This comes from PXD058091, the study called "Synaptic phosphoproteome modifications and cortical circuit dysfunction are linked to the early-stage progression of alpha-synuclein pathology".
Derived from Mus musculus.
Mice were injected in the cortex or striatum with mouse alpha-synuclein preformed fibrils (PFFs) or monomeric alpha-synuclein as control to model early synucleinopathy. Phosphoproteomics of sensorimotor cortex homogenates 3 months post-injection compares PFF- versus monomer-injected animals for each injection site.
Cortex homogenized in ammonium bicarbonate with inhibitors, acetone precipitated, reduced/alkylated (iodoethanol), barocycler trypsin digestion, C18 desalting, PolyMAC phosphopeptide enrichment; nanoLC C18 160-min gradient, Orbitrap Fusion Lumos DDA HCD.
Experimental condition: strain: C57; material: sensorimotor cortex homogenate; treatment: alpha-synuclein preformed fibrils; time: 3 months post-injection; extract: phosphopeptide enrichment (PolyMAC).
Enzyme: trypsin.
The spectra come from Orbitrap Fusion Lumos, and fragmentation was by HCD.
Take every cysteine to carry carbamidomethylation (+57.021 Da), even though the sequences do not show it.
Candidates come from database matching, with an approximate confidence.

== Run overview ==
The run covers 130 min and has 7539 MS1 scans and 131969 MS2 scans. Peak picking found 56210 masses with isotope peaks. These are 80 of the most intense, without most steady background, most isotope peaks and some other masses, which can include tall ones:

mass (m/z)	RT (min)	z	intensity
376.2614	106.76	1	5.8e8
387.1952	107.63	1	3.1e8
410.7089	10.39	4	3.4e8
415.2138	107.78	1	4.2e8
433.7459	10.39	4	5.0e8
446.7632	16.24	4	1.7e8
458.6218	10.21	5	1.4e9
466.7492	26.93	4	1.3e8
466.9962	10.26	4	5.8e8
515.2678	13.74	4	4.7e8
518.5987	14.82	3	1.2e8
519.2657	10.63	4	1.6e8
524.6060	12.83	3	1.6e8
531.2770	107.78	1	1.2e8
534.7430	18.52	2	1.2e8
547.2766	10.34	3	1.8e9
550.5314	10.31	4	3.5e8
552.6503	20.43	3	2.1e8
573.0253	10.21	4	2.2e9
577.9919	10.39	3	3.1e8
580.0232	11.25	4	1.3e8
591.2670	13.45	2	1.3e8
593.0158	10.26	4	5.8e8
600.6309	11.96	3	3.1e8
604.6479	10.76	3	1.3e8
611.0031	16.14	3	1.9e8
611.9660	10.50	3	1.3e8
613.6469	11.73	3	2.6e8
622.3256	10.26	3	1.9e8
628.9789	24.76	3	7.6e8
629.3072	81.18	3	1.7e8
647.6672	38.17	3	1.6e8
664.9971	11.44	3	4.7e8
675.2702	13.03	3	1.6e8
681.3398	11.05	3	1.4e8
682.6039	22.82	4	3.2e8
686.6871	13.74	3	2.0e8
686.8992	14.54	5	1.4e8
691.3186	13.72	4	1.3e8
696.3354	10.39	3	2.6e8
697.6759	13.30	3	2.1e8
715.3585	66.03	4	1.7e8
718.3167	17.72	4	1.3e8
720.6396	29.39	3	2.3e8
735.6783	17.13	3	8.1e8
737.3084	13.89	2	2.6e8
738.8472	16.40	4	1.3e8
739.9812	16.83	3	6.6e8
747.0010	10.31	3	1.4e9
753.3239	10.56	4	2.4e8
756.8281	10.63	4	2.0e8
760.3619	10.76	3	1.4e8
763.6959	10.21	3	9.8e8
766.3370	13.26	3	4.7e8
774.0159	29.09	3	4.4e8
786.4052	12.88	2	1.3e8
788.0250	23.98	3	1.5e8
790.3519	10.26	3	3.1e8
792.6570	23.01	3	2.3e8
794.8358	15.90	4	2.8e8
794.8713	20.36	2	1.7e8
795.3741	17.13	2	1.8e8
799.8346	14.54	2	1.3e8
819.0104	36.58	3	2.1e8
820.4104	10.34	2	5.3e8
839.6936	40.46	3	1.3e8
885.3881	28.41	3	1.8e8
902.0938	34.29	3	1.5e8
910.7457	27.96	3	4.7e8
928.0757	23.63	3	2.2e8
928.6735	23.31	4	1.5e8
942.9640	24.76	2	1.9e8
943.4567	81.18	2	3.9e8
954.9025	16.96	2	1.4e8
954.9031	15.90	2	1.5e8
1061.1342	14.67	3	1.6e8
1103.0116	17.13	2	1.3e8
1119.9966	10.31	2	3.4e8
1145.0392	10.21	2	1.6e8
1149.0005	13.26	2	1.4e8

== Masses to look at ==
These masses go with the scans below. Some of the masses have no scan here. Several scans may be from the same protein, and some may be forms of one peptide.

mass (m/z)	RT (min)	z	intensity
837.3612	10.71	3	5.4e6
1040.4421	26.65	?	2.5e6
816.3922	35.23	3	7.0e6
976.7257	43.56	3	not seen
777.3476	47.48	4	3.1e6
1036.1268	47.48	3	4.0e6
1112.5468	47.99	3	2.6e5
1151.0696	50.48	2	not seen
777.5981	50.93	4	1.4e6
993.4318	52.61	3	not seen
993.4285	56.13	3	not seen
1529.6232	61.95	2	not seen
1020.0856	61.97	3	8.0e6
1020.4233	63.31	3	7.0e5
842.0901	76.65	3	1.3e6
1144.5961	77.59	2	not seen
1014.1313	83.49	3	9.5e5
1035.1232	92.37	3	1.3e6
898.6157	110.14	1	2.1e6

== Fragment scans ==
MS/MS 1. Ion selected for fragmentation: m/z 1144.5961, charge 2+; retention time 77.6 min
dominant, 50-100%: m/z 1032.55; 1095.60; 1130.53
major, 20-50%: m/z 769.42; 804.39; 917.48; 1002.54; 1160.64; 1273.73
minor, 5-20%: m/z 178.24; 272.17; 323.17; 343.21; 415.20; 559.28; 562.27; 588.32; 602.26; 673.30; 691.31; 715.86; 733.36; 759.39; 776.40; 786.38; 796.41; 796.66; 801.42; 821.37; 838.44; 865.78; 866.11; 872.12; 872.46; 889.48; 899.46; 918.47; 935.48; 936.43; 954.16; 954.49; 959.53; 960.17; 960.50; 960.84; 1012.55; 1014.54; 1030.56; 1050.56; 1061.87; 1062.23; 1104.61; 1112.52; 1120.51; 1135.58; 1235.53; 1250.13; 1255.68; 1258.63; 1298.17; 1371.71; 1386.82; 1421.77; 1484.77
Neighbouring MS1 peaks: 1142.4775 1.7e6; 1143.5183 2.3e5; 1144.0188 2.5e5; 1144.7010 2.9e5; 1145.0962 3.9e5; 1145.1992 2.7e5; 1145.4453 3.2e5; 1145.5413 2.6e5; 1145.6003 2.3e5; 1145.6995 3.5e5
Leading candidate: ASGQAFELILKPPS[Phospho]PISEAPR (confidence 99%)
Ion assignments: 272.17 -> y2 | 343.21 -> y3 | 415.20 -> b5 | 559.28 -> y5 | 562.27 -> b6 | 673.30 -> b7-H2O | 691.31 -> b7 | 769.42 -> y7 | 776.40 -> a8 | 786.38 -> b8-H2O | 804.39 -> b8 | 838.44 -> y8-H3PO4 | 889.48 -> a9 | 899.46 -> b9-H2O | 917.48 -> b9 | 936.43 -> y8 | 1012.55 -> b10-H2O | 1030.56 -> b10 | 1032.55 -> y10-H3PO4 | 1095.60 -> precursor-H3PO4++ | 1112.52 -> y10-H2O | 1130.53 -> y10 | 1135.58 -> precursor-H2O++ | 1160.64 -> y11-H3PO4 | 1258.63 -> y11 | 1273.73 -> y12-H3PO4 | 1371.71 -> y12 | 1386.82 -> y13-H3PO4 | 1421.77 -> b14-H3PO4

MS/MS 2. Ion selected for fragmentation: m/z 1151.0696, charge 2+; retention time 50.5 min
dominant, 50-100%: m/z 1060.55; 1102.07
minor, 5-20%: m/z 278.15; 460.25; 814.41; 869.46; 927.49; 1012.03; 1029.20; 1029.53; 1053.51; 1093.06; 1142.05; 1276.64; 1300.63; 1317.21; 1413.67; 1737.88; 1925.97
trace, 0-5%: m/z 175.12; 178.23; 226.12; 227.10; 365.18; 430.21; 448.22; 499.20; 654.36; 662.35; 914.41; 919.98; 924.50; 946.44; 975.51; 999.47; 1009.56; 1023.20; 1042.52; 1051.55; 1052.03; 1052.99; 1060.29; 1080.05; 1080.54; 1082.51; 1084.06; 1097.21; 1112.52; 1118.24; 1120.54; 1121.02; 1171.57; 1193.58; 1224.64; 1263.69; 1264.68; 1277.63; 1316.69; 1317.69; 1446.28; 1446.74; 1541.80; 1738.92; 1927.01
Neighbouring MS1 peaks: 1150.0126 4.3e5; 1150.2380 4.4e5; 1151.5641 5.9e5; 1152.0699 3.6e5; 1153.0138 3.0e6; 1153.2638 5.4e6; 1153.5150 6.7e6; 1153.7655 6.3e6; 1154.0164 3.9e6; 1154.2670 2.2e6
Leading candidate: T[Phospho]PPSTPVKLEEDLPQEPTSR (confidence 99%)
Ion assignments: 175.12 -> y1 | 226.12 -> int PQ | 227.10 -> int EP | 278.15 -> b3-H3PO4 | 365.18 -> b4-H3PO4 | 460.25 -> y4 | 662.35 -> b7-H3PO4 | 814.41 -> y7 | 869.46 -> y15++ | 919.98 -> y16++ | 927.49 -> y8 | 1012.03 -> y18++ | 1042.52 -> y9 | 1051.55 -> y19-H2O++ | 1052.03 -> y19-NH3++ | 1060.55 -> y19++ | 1102.07 -> precursor-H3PO4++ | 1142.05 -> precursor-H2O++ | 1171.57 -> y10 | 1276.64 -> b12-H3PO4 | 1300.63 -> y11 | 1413.67 -> y12 | 1541.80 -> y13 | 1737.88 -> y15 | 1925.97 -> y17

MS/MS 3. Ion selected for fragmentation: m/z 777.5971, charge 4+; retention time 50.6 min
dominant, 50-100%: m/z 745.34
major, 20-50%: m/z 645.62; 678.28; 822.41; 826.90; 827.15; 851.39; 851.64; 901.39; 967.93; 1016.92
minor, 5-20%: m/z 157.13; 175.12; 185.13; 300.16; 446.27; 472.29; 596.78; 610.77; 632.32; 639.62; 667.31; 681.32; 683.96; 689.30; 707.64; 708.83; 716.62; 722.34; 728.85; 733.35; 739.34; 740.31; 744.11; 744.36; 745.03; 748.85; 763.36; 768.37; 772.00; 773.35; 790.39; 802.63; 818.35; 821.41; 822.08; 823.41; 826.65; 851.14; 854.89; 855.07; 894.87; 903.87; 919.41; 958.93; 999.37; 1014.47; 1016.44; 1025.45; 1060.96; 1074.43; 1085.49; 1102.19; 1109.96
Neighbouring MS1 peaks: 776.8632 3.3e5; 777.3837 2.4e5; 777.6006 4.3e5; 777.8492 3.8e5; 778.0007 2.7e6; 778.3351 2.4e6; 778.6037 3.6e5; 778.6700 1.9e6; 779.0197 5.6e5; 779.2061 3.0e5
Leading candidate: KYSDVEVPAS[Phospho]VTGHSFASDGDSGTCSPLR with an M+1 precursor (confidence 25%) or KYSDVEVPASVTGHSFAS[Phospho]DGDSGTCSPLR with an M+1 precursor (confidence 20%) or KYSDVEVPASVTGHS[Phospho]FASDGDSGTCSPLR with an M+1 precursor (confidence 15%) or KYSDVEVPASVTGHSFASDGDS[Phospho]GTCSPLR with an M+1 precursor (confidence 15%)
These differ only in where the modification sits.
Ion assignments (first sequence): 175.12 -> y1 | 472.29 -> y4 | 632.32 -> y5 | 722.34 -> b6 | 733.35 -> y6 | 773.35 -> y7-NH3 | 790.39 -> y7 | 821.41 -> b7 | 822.41 -> b7 13C | 919.41 -> b17-H2O++

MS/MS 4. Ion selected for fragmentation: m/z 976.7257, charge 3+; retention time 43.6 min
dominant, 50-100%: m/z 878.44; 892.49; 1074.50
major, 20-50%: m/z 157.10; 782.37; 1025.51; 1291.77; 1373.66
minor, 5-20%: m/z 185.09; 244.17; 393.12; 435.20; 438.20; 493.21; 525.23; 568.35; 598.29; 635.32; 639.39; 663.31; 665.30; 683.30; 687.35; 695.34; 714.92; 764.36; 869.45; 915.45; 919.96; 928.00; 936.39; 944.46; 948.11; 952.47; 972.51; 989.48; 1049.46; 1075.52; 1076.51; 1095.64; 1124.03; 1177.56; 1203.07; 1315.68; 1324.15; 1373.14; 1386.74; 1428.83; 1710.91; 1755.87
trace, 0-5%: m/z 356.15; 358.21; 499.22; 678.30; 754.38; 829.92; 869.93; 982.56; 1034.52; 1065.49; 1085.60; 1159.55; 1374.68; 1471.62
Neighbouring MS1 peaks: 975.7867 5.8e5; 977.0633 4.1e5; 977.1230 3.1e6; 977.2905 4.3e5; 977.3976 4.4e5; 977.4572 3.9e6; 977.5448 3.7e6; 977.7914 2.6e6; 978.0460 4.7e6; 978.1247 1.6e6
Leading candidate: M[Oxidation]NCS[Phospho]PTSQIDNIGEEEMDASTTHHK (confidence 30%) or MNCS[Phospho]PTSQIDNIGEEEM[Oxidation]DASTTHHK (confidence 15%)
These differ only in where the modification sits.
Ion assignments (first sequence): 764.36 -> y7-NH3 | 1471.62 -> y13
Probable co-eluting peptide: VAPEEHPVLLTEAPLNPK (2+), giving 244.17 -> y2 | 358.21 -> y3 | 568.35 -> y5 | 639.39 -> y6 | 663.31 -> b6 | 972.51 -> b9 | 982.56 -> y9 | 1085.60 -> b10 | 1095.64 -> y10 | 1291.77 -> y12 | 1428.83 -> y13 | 1710.91 -> b16

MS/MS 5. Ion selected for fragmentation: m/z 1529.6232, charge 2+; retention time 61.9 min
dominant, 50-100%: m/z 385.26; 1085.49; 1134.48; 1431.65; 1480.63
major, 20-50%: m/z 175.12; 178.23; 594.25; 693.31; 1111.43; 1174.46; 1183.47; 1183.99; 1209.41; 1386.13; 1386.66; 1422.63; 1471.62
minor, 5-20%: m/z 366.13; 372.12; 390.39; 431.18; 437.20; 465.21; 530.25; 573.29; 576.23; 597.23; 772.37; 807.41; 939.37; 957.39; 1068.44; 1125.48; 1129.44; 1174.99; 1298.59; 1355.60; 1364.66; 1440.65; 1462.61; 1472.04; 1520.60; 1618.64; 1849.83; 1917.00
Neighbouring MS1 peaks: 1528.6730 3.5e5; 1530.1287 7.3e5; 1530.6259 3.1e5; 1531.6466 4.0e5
Leading candidate: YSDVEVPASVTGHSFASDGDS[Phospho]GTCS[Phospho]PLR (confidence 80%)
Ion assignments: 175.12 -> y1 | 366.13 -> b3 | 385.26 -> y3 | 437.20 -> a4 | 465.21 -> b4 | 576.23 -> b5-H2O | 594.25 -> b5 | 693.31 -> b6 | 772.37 -> y7-H3PO4 | 939.37 -> y8-H3PO4 | 957.39 -> y18-H3PO4++ | 1111.43 -> y10-H3PO4 | 1134.48 -> y22-H3PO4++ | 1174.46 -> y22-H2O++ | 1183.47 -> y22++ | 1183.99 -> y23-H3PO4++ | 1209.41 -> y10 | 1355.60 -> y26-H3PO4++ | 1480.63 -> precursor-H3PO4++ | 1520.60 -> precursor-H2O++ | 1618.64 -> y15-H3PO4 | 1849.83 -> b18

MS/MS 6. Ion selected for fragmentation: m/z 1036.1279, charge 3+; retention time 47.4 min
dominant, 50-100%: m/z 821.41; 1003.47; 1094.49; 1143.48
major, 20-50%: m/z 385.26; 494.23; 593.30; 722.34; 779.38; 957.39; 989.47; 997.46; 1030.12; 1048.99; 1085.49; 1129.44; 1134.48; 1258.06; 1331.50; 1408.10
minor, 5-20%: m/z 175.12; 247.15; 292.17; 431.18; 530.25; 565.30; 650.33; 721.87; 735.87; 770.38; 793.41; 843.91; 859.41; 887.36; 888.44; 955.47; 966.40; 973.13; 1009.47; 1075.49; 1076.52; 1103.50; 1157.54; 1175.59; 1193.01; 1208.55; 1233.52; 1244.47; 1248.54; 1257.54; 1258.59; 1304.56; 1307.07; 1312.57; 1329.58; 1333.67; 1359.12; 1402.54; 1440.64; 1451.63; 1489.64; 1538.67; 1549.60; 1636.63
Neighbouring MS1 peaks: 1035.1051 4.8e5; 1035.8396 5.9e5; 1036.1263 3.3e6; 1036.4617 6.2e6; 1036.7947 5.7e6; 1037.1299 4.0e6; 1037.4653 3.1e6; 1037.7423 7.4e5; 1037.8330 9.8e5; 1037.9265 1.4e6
Leading candidate: KYSDVEVPASVTGHSFASDGDSGTCS[Phospho]PLR (confidence 85%) or KYSDVEVPASVTGHSFASDGDSGT[Phospho]CSPLR (confidence 5%) or KYSDVEVPASVTGHSFASDGDS[Phospho]GTCSPLR (confidence 5%)
These differ only in where the modification sits.
Ion assignments (first sequence): 175.12 -> y1 | 292.17 -> b2 | 385.26 -> y3 | 431.18 -> int SDVE | 494.23 -> b4 | 565.30 -> a5 | 593.30 -> b5 | 722.34 -> b6 | 735.87 -> b14++ | 770.38 -> b15-H2O++ | 779.38 -> b15++ | 793.41 -> a7 | 821.41 -> b7 | 843.91 -> b16-H2O++ | 859.41 -> y8-H3PO4 | 887.36 -> y16++ | 888.44 -> b17++ | 957.39 -> y8 | 989.47 -> b19++ | 1003.47 -> precursor-H3PO4+++ | 1009.47 -> b20-NH3++ | 1030.12 -> precursor-H2O+++ | 1075.49 -> b21++ | 1094.49 -> y22-H3PO4++ | 1129.44 -> y10 | 1134.48 -> y22-H2O++ | 1143.48 -> y22++ | 1175.59 -> b11 | 1193.01 -> y23++ | 1208.55 -> y24-H3PO4++ | 1233.52 -> y12-H3PO4 | 1244.47 -> y11 | 1248.54 -> y24-H2O++ | 1257.54 -> y24++ | 1304.56 -> y13-H3PO4 | 1307.07 -> y25++ | 1312.57 -> b26-H3PO4++ | 1331.50 -> y12 | 1333.67 -> b13 | 1359.12 -> y27-H3PO4++ | 1402.54 -> y13 | 1408.10 -> y27++ | 1440.64 -> y28-H3PO4++ | 1451.63 -> y14-H3PO4 | 1489.64 -> y28++ | 1538.67 -> y15-H3PO4 | 1549.60 -> y14 | 1636.63 -> y15

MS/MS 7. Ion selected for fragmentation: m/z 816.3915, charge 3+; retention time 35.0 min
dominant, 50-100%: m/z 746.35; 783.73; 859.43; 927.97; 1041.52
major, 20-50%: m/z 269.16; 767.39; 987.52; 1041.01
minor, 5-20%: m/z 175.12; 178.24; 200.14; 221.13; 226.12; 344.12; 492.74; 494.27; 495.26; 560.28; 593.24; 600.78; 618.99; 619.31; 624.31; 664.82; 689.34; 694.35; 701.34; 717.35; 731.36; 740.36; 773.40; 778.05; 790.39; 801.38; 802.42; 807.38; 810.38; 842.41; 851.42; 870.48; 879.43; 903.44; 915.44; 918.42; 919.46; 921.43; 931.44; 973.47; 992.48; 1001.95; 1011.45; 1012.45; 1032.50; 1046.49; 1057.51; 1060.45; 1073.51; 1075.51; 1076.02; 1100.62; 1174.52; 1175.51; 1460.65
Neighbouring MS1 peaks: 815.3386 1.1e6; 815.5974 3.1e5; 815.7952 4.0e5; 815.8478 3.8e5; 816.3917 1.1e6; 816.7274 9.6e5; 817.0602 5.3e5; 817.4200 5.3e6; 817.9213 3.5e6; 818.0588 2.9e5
Leading candidate: KAS[Phospho]PEPPDSAESALKLGEEQQR (confidence 98%)
Ion assignments: 175.12 -> y1 | 200.14 -> b2 | 269.16 -> b3-H3PO4 | 494.27 -> y8++ | 495.26 -> b5-H3PO4 | 560.28 -> y4 | 593.24 -> b5 | 694.35 -> y19+++ | 746.35 -> y6 | 773.40 -> y14++ | 783.73 -> precursor-H3PO4+++ | 802.42 -> b16-H3PO4++ | 810.38 -> precursor-H2O+++ | 842.41 -> y7-NH3 | 851.42 -> b16++ | 859.43 -> y7 | 879.43 -> y16++ | 919.46 -> y17-NH3++ | 927.97 -> y17++ | 987.52 -> y8 | 992.48 -> y18++ | 1032.50 -> y19-NH3++ | 1041.01 -> y19++ | 1041.52 -> y19++ 13C | 1060.45 -> b10 | 1075.51 -> y20-H3PO4++ | 1100.62 -> y9 | 1460.65 -> b14

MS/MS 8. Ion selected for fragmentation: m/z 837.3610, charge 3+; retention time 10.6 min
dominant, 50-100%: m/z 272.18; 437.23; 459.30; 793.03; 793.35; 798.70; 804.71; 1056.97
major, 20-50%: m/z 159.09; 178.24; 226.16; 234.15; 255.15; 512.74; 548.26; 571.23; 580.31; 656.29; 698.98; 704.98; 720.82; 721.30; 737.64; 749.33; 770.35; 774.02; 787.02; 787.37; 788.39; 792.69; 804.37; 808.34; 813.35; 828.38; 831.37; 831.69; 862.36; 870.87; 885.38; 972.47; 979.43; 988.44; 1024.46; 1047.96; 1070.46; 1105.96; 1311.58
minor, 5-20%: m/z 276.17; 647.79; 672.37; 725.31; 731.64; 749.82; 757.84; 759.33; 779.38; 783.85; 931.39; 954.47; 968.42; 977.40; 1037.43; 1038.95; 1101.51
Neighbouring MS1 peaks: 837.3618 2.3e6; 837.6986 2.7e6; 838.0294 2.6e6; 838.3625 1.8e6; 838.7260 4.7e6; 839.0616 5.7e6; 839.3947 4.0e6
Leading candidate: WLHSGRGDDASEEGQN[Deamidated]GSS[Phospho]PKSK (confidence 90%)
Ion assignments: 159.09 -> Imm-W | 226.16 -> int PK | 234.15 -> y2 | 272.18 -> a2 | 437.23 -> b3 | 459.30 -> y4 | 512.74 -> b9++ | 548.26 -> b10++ | 656.29 -> b12++ | 672.37 -> y7-H3PO4 | 720.82 -> b13++ | 737.64 -> y21+++ | 749.33 -> b14++ | 770.35 -> y7 | 804.71 -> precursor-H3PO4+++ | 813.35 -> b15++ | 831.37 -> precursor-H2O+++ | 831.69 -> precursor-NH3+++ | 862.36 -> b16-NH3++ | 870.87 -> b16++ | 885.38 -> y8 | 972.47 -> y10-H3PO4 | 977.40 -> b19-H3PO4++ | 988.44 -> y20-H3PO4++ | 1024.46 -> b9 | 1037.43 -> y20++ | 1056.97 -> y21-H3PO4++ | 1070.46 -> y10 | 1101.51 -> y11-H3PO4 | 1105.96 -> y21++ | 1311.58 -> b12

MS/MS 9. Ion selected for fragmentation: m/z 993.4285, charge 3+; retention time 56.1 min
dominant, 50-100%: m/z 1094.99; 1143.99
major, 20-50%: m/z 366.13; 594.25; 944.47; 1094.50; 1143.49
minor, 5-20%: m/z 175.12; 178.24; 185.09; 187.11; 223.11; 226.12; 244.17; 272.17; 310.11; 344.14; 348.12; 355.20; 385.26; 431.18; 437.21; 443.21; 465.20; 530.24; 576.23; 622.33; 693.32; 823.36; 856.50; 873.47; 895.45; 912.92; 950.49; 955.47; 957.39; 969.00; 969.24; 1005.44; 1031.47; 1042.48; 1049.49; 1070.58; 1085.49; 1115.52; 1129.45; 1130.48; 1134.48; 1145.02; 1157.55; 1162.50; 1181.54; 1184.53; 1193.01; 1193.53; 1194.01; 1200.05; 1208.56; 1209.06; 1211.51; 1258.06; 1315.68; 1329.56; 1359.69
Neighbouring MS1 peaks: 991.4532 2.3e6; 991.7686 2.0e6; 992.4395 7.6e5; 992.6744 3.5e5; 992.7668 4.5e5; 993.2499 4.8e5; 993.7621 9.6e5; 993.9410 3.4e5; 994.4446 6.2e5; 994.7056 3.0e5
Against scan 6, the neutral mass is about 128.10 Da lighter. Shared peaks include that scan's y1, y3, y8, y10 and y22++. Shifted by that mass: scan 6's b4 to 366.13 (b3 here), b5 to 465.20 (b4 here), b6 to 594.25 (b5 here), b7 to 693.32 (b6 here).
Leading candidate: YSDVEVPASVTGHSFASDGDSGTCS[Phospho]PLR (confidence 65%) or YSDVEVPASVTGHSFASDGDS[Phospho]GTCSPLR (confidence 15%) or YSDVEVPASVTGHSFASDGDSGT[Phospho]CSPLR (confidence 10%)
These differ only in where the modification sits.
Ion assignments (first sequence): 175.12 -> y1 | 223.11 -> a2 | 344.14 -> int DVE | 348.12 -> b3-H2O | 355.20 -> int VPAS | 366.13 -> b3 | 385.26 -> y3 | 431.18 -> int SDVE | 437.21 -> a4 | 443.21 -> int DVEV | 465.20 -> b4 | 576.23 -> b5-H2O | 594.25 -> b5 | 693.32 -> b6 | 957.39 -> y8 | 1031.47 -> y10-H3PO4 | 1094.50 -> y22-H3PO4++ | 1094.99 -> y22-H3PO4++ 13C | 1129.45 -> y10 | 1134.48 -> y22-H2O++ | 1143.49 -> y22++ | 1143.99 -> y22++ 13C | 1208.56 -> y24-H3PO4++ | 1209.06 -> y24-H3PO4++ 13C

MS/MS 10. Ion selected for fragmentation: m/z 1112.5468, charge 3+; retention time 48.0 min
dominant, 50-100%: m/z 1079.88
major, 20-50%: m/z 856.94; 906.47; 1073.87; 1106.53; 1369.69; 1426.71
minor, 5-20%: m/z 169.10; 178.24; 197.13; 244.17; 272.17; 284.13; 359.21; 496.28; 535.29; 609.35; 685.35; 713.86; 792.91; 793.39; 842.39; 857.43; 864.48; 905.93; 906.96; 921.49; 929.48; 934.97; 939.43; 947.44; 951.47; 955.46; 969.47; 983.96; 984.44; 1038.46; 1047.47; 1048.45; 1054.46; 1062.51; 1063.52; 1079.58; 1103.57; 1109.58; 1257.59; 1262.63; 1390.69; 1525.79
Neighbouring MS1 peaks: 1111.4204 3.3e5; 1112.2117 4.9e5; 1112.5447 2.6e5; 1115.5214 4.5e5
Leading candidate: KFS[Phospho]LQERPAGSCLGAQVGPYSTGPASHISPR (confidence 75%) or KFSLQERPAGS[Phospho]CLGAQVGPYSTGPASHISPR (confidence 10%)
These differ only in where the modification sits.
Ion assignments (first sequence): 169.10 -> int PA | 272.17 -> y2 | 359.21 -> y3 | 609.35 -> y5 | 685.35 -> y13++ | 713.86 -> y14++ | 792.91 -> b15-H3PO4++ | 856.94 -> b16-H3PO4++ | 864.48 -> y8 | 905.93 -> b16++ | 906.47 -> b17-H3PO4++ | 921.49 -> y9 | 934.97 -> b18-H3PO4++ | 951.47 -> b7-H2O | 955.46 -> b17++ | 969.47 -> b7 | 983.96 -> b18++ | 1062.51 -> y21-H2O++ | 1079.88 -> precursor-H3PO4+++ | 1106.53 -> precursor-H2O+++ | 1109.58 -> y11 | 1369.69 -> y13 | 1390.69 -> y27++ | 1426.71 -> y14 | 1525.79 -> y15

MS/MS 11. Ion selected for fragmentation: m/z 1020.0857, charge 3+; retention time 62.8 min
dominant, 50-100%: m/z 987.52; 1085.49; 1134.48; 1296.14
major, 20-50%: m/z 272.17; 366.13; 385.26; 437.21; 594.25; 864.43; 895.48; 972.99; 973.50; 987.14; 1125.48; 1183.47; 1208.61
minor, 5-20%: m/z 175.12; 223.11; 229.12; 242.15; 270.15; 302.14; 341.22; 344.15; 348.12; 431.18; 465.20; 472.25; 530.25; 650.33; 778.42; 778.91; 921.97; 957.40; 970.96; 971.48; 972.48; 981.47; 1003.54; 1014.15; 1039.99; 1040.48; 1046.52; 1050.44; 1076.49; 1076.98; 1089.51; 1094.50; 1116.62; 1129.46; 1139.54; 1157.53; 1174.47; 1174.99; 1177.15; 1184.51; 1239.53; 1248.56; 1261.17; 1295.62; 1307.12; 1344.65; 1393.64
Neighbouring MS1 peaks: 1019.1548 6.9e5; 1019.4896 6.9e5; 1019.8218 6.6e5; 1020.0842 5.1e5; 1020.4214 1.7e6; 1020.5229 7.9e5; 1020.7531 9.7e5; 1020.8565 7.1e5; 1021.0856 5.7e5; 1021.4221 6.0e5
Relative to scan 6, this peptide measures about 48.13 Da lighter. Recurring here: that scan's y1, y3, y8 and y10.
Leading candidate: YSDVEVPASVTGHSFAS[Phospho]DGDSGTCS[Phospho]PLR (confidence 60%) or YSDVEVPASVTGHSFAS[Phospho]DGDS[Phospho]GTCSPLR (confidence 10%) or YSDVEVPASVTGHSFAS[Phospho]DGDSGT[Phospho]CSPLR (confidence 10%) or YSDVEVPASVTGHS[Phospho]FASDGDSGTCS[Phospho]PLR (confidence 5%)
These differ only in where the modification sits.
Ion assignments (first sequence): 175.12 -> y1 | 223.11 -> a2 | 302.14 -> int SDV | 344.15 -> int DVE | 348.12 -> b3-H2O | 366.13 -> b3 | 385.26 -> y3 | 431.18 -> int SDVE | 437.21 -> a4 | 465.20 -> b4 | 594.25 -> b5 | 957.40 -> y8 | 1050.44 -> y20-H3PO4++ | 1129.46 -> y10 | 1134.48 -> y22-H3PO4++ | 1174.47 -> y22-H2O++ | 1183.47 -> y22++ | 1248.56 -> y24-H3PO4++

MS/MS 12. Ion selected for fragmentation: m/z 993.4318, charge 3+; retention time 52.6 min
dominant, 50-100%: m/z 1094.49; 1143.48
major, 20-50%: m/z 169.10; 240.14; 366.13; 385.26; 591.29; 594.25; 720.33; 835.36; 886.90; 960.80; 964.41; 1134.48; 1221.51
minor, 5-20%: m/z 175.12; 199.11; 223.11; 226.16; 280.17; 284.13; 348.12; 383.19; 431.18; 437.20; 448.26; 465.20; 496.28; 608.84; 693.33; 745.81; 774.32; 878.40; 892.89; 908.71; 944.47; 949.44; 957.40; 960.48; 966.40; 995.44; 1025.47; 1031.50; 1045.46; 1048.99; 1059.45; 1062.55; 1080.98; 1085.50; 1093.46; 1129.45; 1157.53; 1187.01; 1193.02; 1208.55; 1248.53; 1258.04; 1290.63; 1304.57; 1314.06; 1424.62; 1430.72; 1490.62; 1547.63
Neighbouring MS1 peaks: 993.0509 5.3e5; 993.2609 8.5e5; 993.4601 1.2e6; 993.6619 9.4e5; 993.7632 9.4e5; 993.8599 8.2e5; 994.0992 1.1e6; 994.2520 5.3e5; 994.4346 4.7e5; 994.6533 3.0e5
Compared with scan 6, the neutral mass is about 128.09 Da lighter. The peaks in common include that scan's y1, y3, y8, y10, y22++ and y23++. Shifted by that mass: scan 6's b4 to 366.13 (b3 here), b5 to 465.20 (b4 here), b6 to 594.25 (b5 here), b7 to 693.33 (b6 here).
Leading candidate: YSDVEVPASVTGHSFASDGDSGTCS[Phospho]PLR (confidence 65%) or YSDVEVPASVTGHSFASDGDS[Phospho]GTCSPLR (confidence 15%) or YSDVEVPASVTGHSFASDGDSGT[Phospho]CSPLR (confidence 10%)
These differ only in where the modification sits.
Ion assignments (first sequence): 175.12 -> y1 | 223.11 -> a2 | 348.12 -> b3-H2O | 366.13 -> b3 | 385.26 -> y3 | 431.18 -> int SDVE | 437.20 -> a4 | 465.20 -> b4 | 594.25 -> b5 | 693.33 -> b6 | 957.40 -> y8 | 966.40 -> y18++ | 1059.45 -> y20++ | 1094.49 -> y22-H3PO4++ | 1129.45 -> y10 | 1134.48 -> y22-H2O++ | 1143.48 -> y22++ | 1193.02 -> y23++ | 1208.55 -> y24-H3PO4++ | 1248.53 -> b25-H3PO4++ | 1304.57 -> y13-H3PO4

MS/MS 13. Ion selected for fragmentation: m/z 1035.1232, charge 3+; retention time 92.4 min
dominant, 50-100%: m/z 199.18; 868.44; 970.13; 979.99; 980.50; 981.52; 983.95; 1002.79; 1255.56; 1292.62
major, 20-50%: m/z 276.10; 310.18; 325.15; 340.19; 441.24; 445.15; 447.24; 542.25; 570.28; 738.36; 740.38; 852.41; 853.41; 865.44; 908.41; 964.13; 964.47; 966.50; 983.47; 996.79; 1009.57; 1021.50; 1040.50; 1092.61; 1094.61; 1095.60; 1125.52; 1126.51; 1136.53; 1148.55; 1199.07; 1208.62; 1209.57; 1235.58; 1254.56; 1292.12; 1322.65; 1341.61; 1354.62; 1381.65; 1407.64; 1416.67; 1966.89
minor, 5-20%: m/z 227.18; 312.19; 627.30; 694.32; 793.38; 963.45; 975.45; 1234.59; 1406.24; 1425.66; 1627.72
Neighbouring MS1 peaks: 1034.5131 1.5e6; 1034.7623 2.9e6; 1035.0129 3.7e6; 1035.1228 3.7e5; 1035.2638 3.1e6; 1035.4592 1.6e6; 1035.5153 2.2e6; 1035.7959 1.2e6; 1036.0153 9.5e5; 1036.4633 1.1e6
Leading candidate: S[Phospho]PGTPAGEGSGS[Phospho]PPKWQIGEQEFEALMR (confidence 40%) or S[Phospho]PGTPAGEGS[Phospho]GSPPKWQIGEQEFEALMR (confidence 10%)
These differ only in where the modification sits.
Ion assignments (first sequence): 325.15 -> b4-H3PO4 | 979.99 -> y16++ | 980.50 -> y16++ 13C | 1126.51 -> y19-H2O++ | 1209.57 -> y10 | 1292.12 -> y24-H3PO4++ | 1292.62 -> y24-H3PO4++ 13C | 1322.65 -> y11

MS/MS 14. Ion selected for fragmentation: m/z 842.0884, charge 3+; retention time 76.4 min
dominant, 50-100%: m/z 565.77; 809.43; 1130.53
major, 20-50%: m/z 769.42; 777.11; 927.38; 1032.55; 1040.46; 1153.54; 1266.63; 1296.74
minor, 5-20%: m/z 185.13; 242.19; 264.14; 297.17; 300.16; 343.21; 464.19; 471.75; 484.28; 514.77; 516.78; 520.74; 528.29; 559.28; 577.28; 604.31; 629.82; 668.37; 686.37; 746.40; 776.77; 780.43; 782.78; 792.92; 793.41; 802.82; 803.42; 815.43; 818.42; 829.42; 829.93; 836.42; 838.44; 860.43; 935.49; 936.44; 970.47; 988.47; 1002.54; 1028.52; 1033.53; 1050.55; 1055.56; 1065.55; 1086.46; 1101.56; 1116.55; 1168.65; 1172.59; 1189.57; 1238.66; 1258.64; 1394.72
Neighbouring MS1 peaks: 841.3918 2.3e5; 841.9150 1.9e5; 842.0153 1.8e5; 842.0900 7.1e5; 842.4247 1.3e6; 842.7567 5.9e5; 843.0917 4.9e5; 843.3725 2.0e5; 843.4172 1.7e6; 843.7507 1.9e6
Compared with scan 1, the neutral mass is about 236.07 Da heavier. Shared peaks include that scan's y3, y5, y7, y8, y10 and y11. Moved by the same mass: that scan's b7 to 927.38 (b8 here), b8 to 1040.46 (b9 here), b9 to 1153.54 (b10 here), b10 to 1266.63 (b11 here).
Leading candidate: RAS[Phospho]GQAFELILKPPS[Phospho]PISEAPR (confidence 99%)
Ion assignments: 242.19 -> int LK | 297.17 -> b3-H3PO4 | 343.21 -> y3 | 464.19 -> b8++ | 471.75 -> b9-H3PO4++ | 516.78 -> y10-H3PO4++ | 520.74 -> b9++ | 528.29 -> b10-H3PO4++ | 559.28 -> y5 | 565.77 -> y10++ | 577.28 -> b10++ | 629.82 -> y11++ | 686.37 -> y12++ | 746.40 -> b13++ | 769.42 -> y7 | 809.43 -> precursor-H3PO4+++ | 836.42 -> precursor-NH3+++ | 838.44 -> y8-H3PO4 | 927.38 -> b8 | 935.49 -> y9-H3PO4 | 936.44 -> y8 | 1028.52 -> y18-NH3++ | 1032.55 -> y10-H3PO4 | 1040.46 -> b9 | 1055.56 -> b10-H3PO4 | 1065.55 -> y19++ | 1130.53 -> y10 | 1153.54 -> b10 | 1168.65 -> b11-H3PO4 | 1258.64 -> y11 | 1266.63 -> b11 | 1296.74 -> b12-H3PO4 | 1394.72 -> b12

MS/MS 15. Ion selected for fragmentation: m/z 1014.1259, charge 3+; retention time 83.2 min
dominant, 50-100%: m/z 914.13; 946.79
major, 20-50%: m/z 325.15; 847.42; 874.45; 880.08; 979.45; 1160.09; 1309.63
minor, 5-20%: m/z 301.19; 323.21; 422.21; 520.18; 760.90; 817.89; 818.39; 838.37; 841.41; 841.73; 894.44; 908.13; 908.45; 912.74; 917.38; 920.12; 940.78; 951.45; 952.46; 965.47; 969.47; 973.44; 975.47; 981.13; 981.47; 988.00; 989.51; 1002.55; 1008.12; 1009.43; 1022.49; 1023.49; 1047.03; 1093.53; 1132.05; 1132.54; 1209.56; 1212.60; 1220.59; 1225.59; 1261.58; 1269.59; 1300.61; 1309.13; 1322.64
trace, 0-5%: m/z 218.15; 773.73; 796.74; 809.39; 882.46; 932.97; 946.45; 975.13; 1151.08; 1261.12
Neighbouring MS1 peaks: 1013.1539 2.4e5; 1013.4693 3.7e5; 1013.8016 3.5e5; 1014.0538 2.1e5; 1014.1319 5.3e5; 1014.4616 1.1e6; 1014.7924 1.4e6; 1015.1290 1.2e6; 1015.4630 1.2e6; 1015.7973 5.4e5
Leading candidate: no confident match

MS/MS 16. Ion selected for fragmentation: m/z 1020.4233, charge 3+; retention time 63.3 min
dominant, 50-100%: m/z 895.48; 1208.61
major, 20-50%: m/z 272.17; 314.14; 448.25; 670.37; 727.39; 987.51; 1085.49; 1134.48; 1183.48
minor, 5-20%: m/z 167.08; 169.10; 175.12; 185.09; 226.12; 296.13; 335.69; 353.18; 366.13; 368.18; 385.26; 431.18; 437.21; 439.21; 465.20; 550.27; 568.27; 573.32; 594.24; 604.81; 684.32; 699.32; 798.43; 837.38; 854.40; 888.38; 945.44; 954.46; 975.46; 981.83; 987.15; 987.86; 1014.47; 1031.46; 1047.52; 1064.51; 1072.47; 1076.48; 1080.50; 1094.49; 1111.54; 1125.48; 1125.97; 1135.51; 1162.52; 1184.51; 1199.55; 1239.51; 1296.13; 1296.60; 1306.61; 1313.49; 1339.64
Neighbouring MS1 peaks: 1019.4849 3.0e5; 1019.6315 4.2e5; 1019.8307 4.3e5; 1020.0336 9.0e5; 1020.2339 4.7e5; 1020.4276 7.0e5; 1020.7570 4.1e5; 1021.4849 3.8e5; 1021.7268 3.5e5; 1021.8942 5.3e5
Leading candidate: YSDVEVPASVTGHSFAS[Phospho]DGDSGTCS[Phospho]PLR with an M+1 precursor (confidence 50%) or YSDVEVPASVTGHSFAS[Phospho]DGDS[Phospho]GTCSPLR with an M+1 precursor (confidence 20%) or YSDVEVPASVTGHSFAS[Phospho]DGDSGT[Phospho]CSPLR with an M+1 precursor (confidence 10%)
These differ only in where the modification sits.
Ion assignments (first sequence): 175.12 -> y1 | 366.13 -> b3 | 385.26 -> y3 | 437.21 -> a4 | 465.20 -> b4 | 594.24 -> b5 | 1031.46 -> y10-H3PO4 | 1134.48 -> y22-H3PO4++ | 1313.49 -> y12-H3PO4

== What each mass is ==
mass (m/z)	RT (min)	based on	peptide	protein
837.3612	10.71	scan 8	WLHSGRGDDASEEGQN[Deamidated]GSS[Phospho]PKSK	Add1
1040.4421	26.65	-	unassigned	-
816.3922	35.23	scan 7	KAS[Phospho]PEPPDSAESALKLGEEQQR	Irf2bpl
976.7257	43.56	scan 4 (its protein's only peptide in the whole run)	M[Oxidation]NCS[Phospho]PTSQIDNIGEEEMDASTTHHK (only a guess)	Akt3, if the peptide is right (rests on one peptide)
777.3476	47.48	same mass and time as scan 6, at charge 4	KYSDVEVPASVTGHSFASDGDSGTCS[Phospho]PLR (site uncertain)	Add1
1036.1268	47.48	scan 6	KYSDVEVPASVTGHSFASDGDSGTCS[Phospho]PLR (site uncertain)	Add1
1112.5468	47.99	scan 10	KFS[Phospho]LQERPAGSCLGAQVGPYSTGPASHISPR (site uncertain)	Camkk1
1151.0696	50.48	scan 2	T[Phospho]PPSTPVKLEEDLPQEPTSR	Add1
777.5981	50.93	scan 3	KYSDVEVPAS[Phospho]VTGHSFASDGDSGTCSPLR with an M+1 precursor (only a guess)	Add1, if the peptide is right
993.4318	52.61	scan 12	YSDVEVPASVTGHSFASDGDSGTCS[Phospho]PLR (site uncertain)	Add1
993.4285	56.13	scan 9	YSDVEVPASVTGHSFASDGDSGTCS[Phospho]PLR (site uncertain)	Add1
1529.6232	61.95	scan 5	YSDVEVPASVTGHSFASDGDS[Phospho]GTCS[Phospho]PLR (uncertain)	Add1, if the peptide is right
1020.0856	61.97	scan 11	YSDVEVPASVTGHSFAS[Phospho]DGDSGTCS[Phospho]PLR (uncertain)	Add1, if the peptide is right
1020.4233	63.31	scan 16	YSDVEVPASVTGHSFAS[Phospho]DGDSGTCS[Phospho]PLR with an M+1 precursor (only a guess)	Add1, if the peptide is right
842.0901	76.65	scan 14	RAS[Phospho]GQAFELILKPPS[Phospho]PISEAPR	Stmn2
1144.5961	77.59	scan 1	ASGQAFELILKPPS[Phospho]PISEAPR	Stmn2
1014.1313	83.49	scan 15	unassigned	-
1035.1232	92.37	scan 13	S[Phospho]PGTPAGEGSGS[Phospho]PPKWQIGEQEFEALMR (only a guess)	Add1, if the peptide is right
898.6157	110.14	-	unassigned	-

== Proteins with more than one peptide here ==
- Scans 1 and 14: 2 peptides of Stathmin-2 (Stmn2, P55821). These scans cover residues 48-69 of its 179 residues.
- Scans 2, 6, 8, 9 and 12: 4 peptides of Alpha-adducin (Add1, Q9QYC0). These scans cover residues 406-434, 447-469 and 610-629 of its 735 residues. Scans 3, 5, 11, 13 and 16 may belong here too.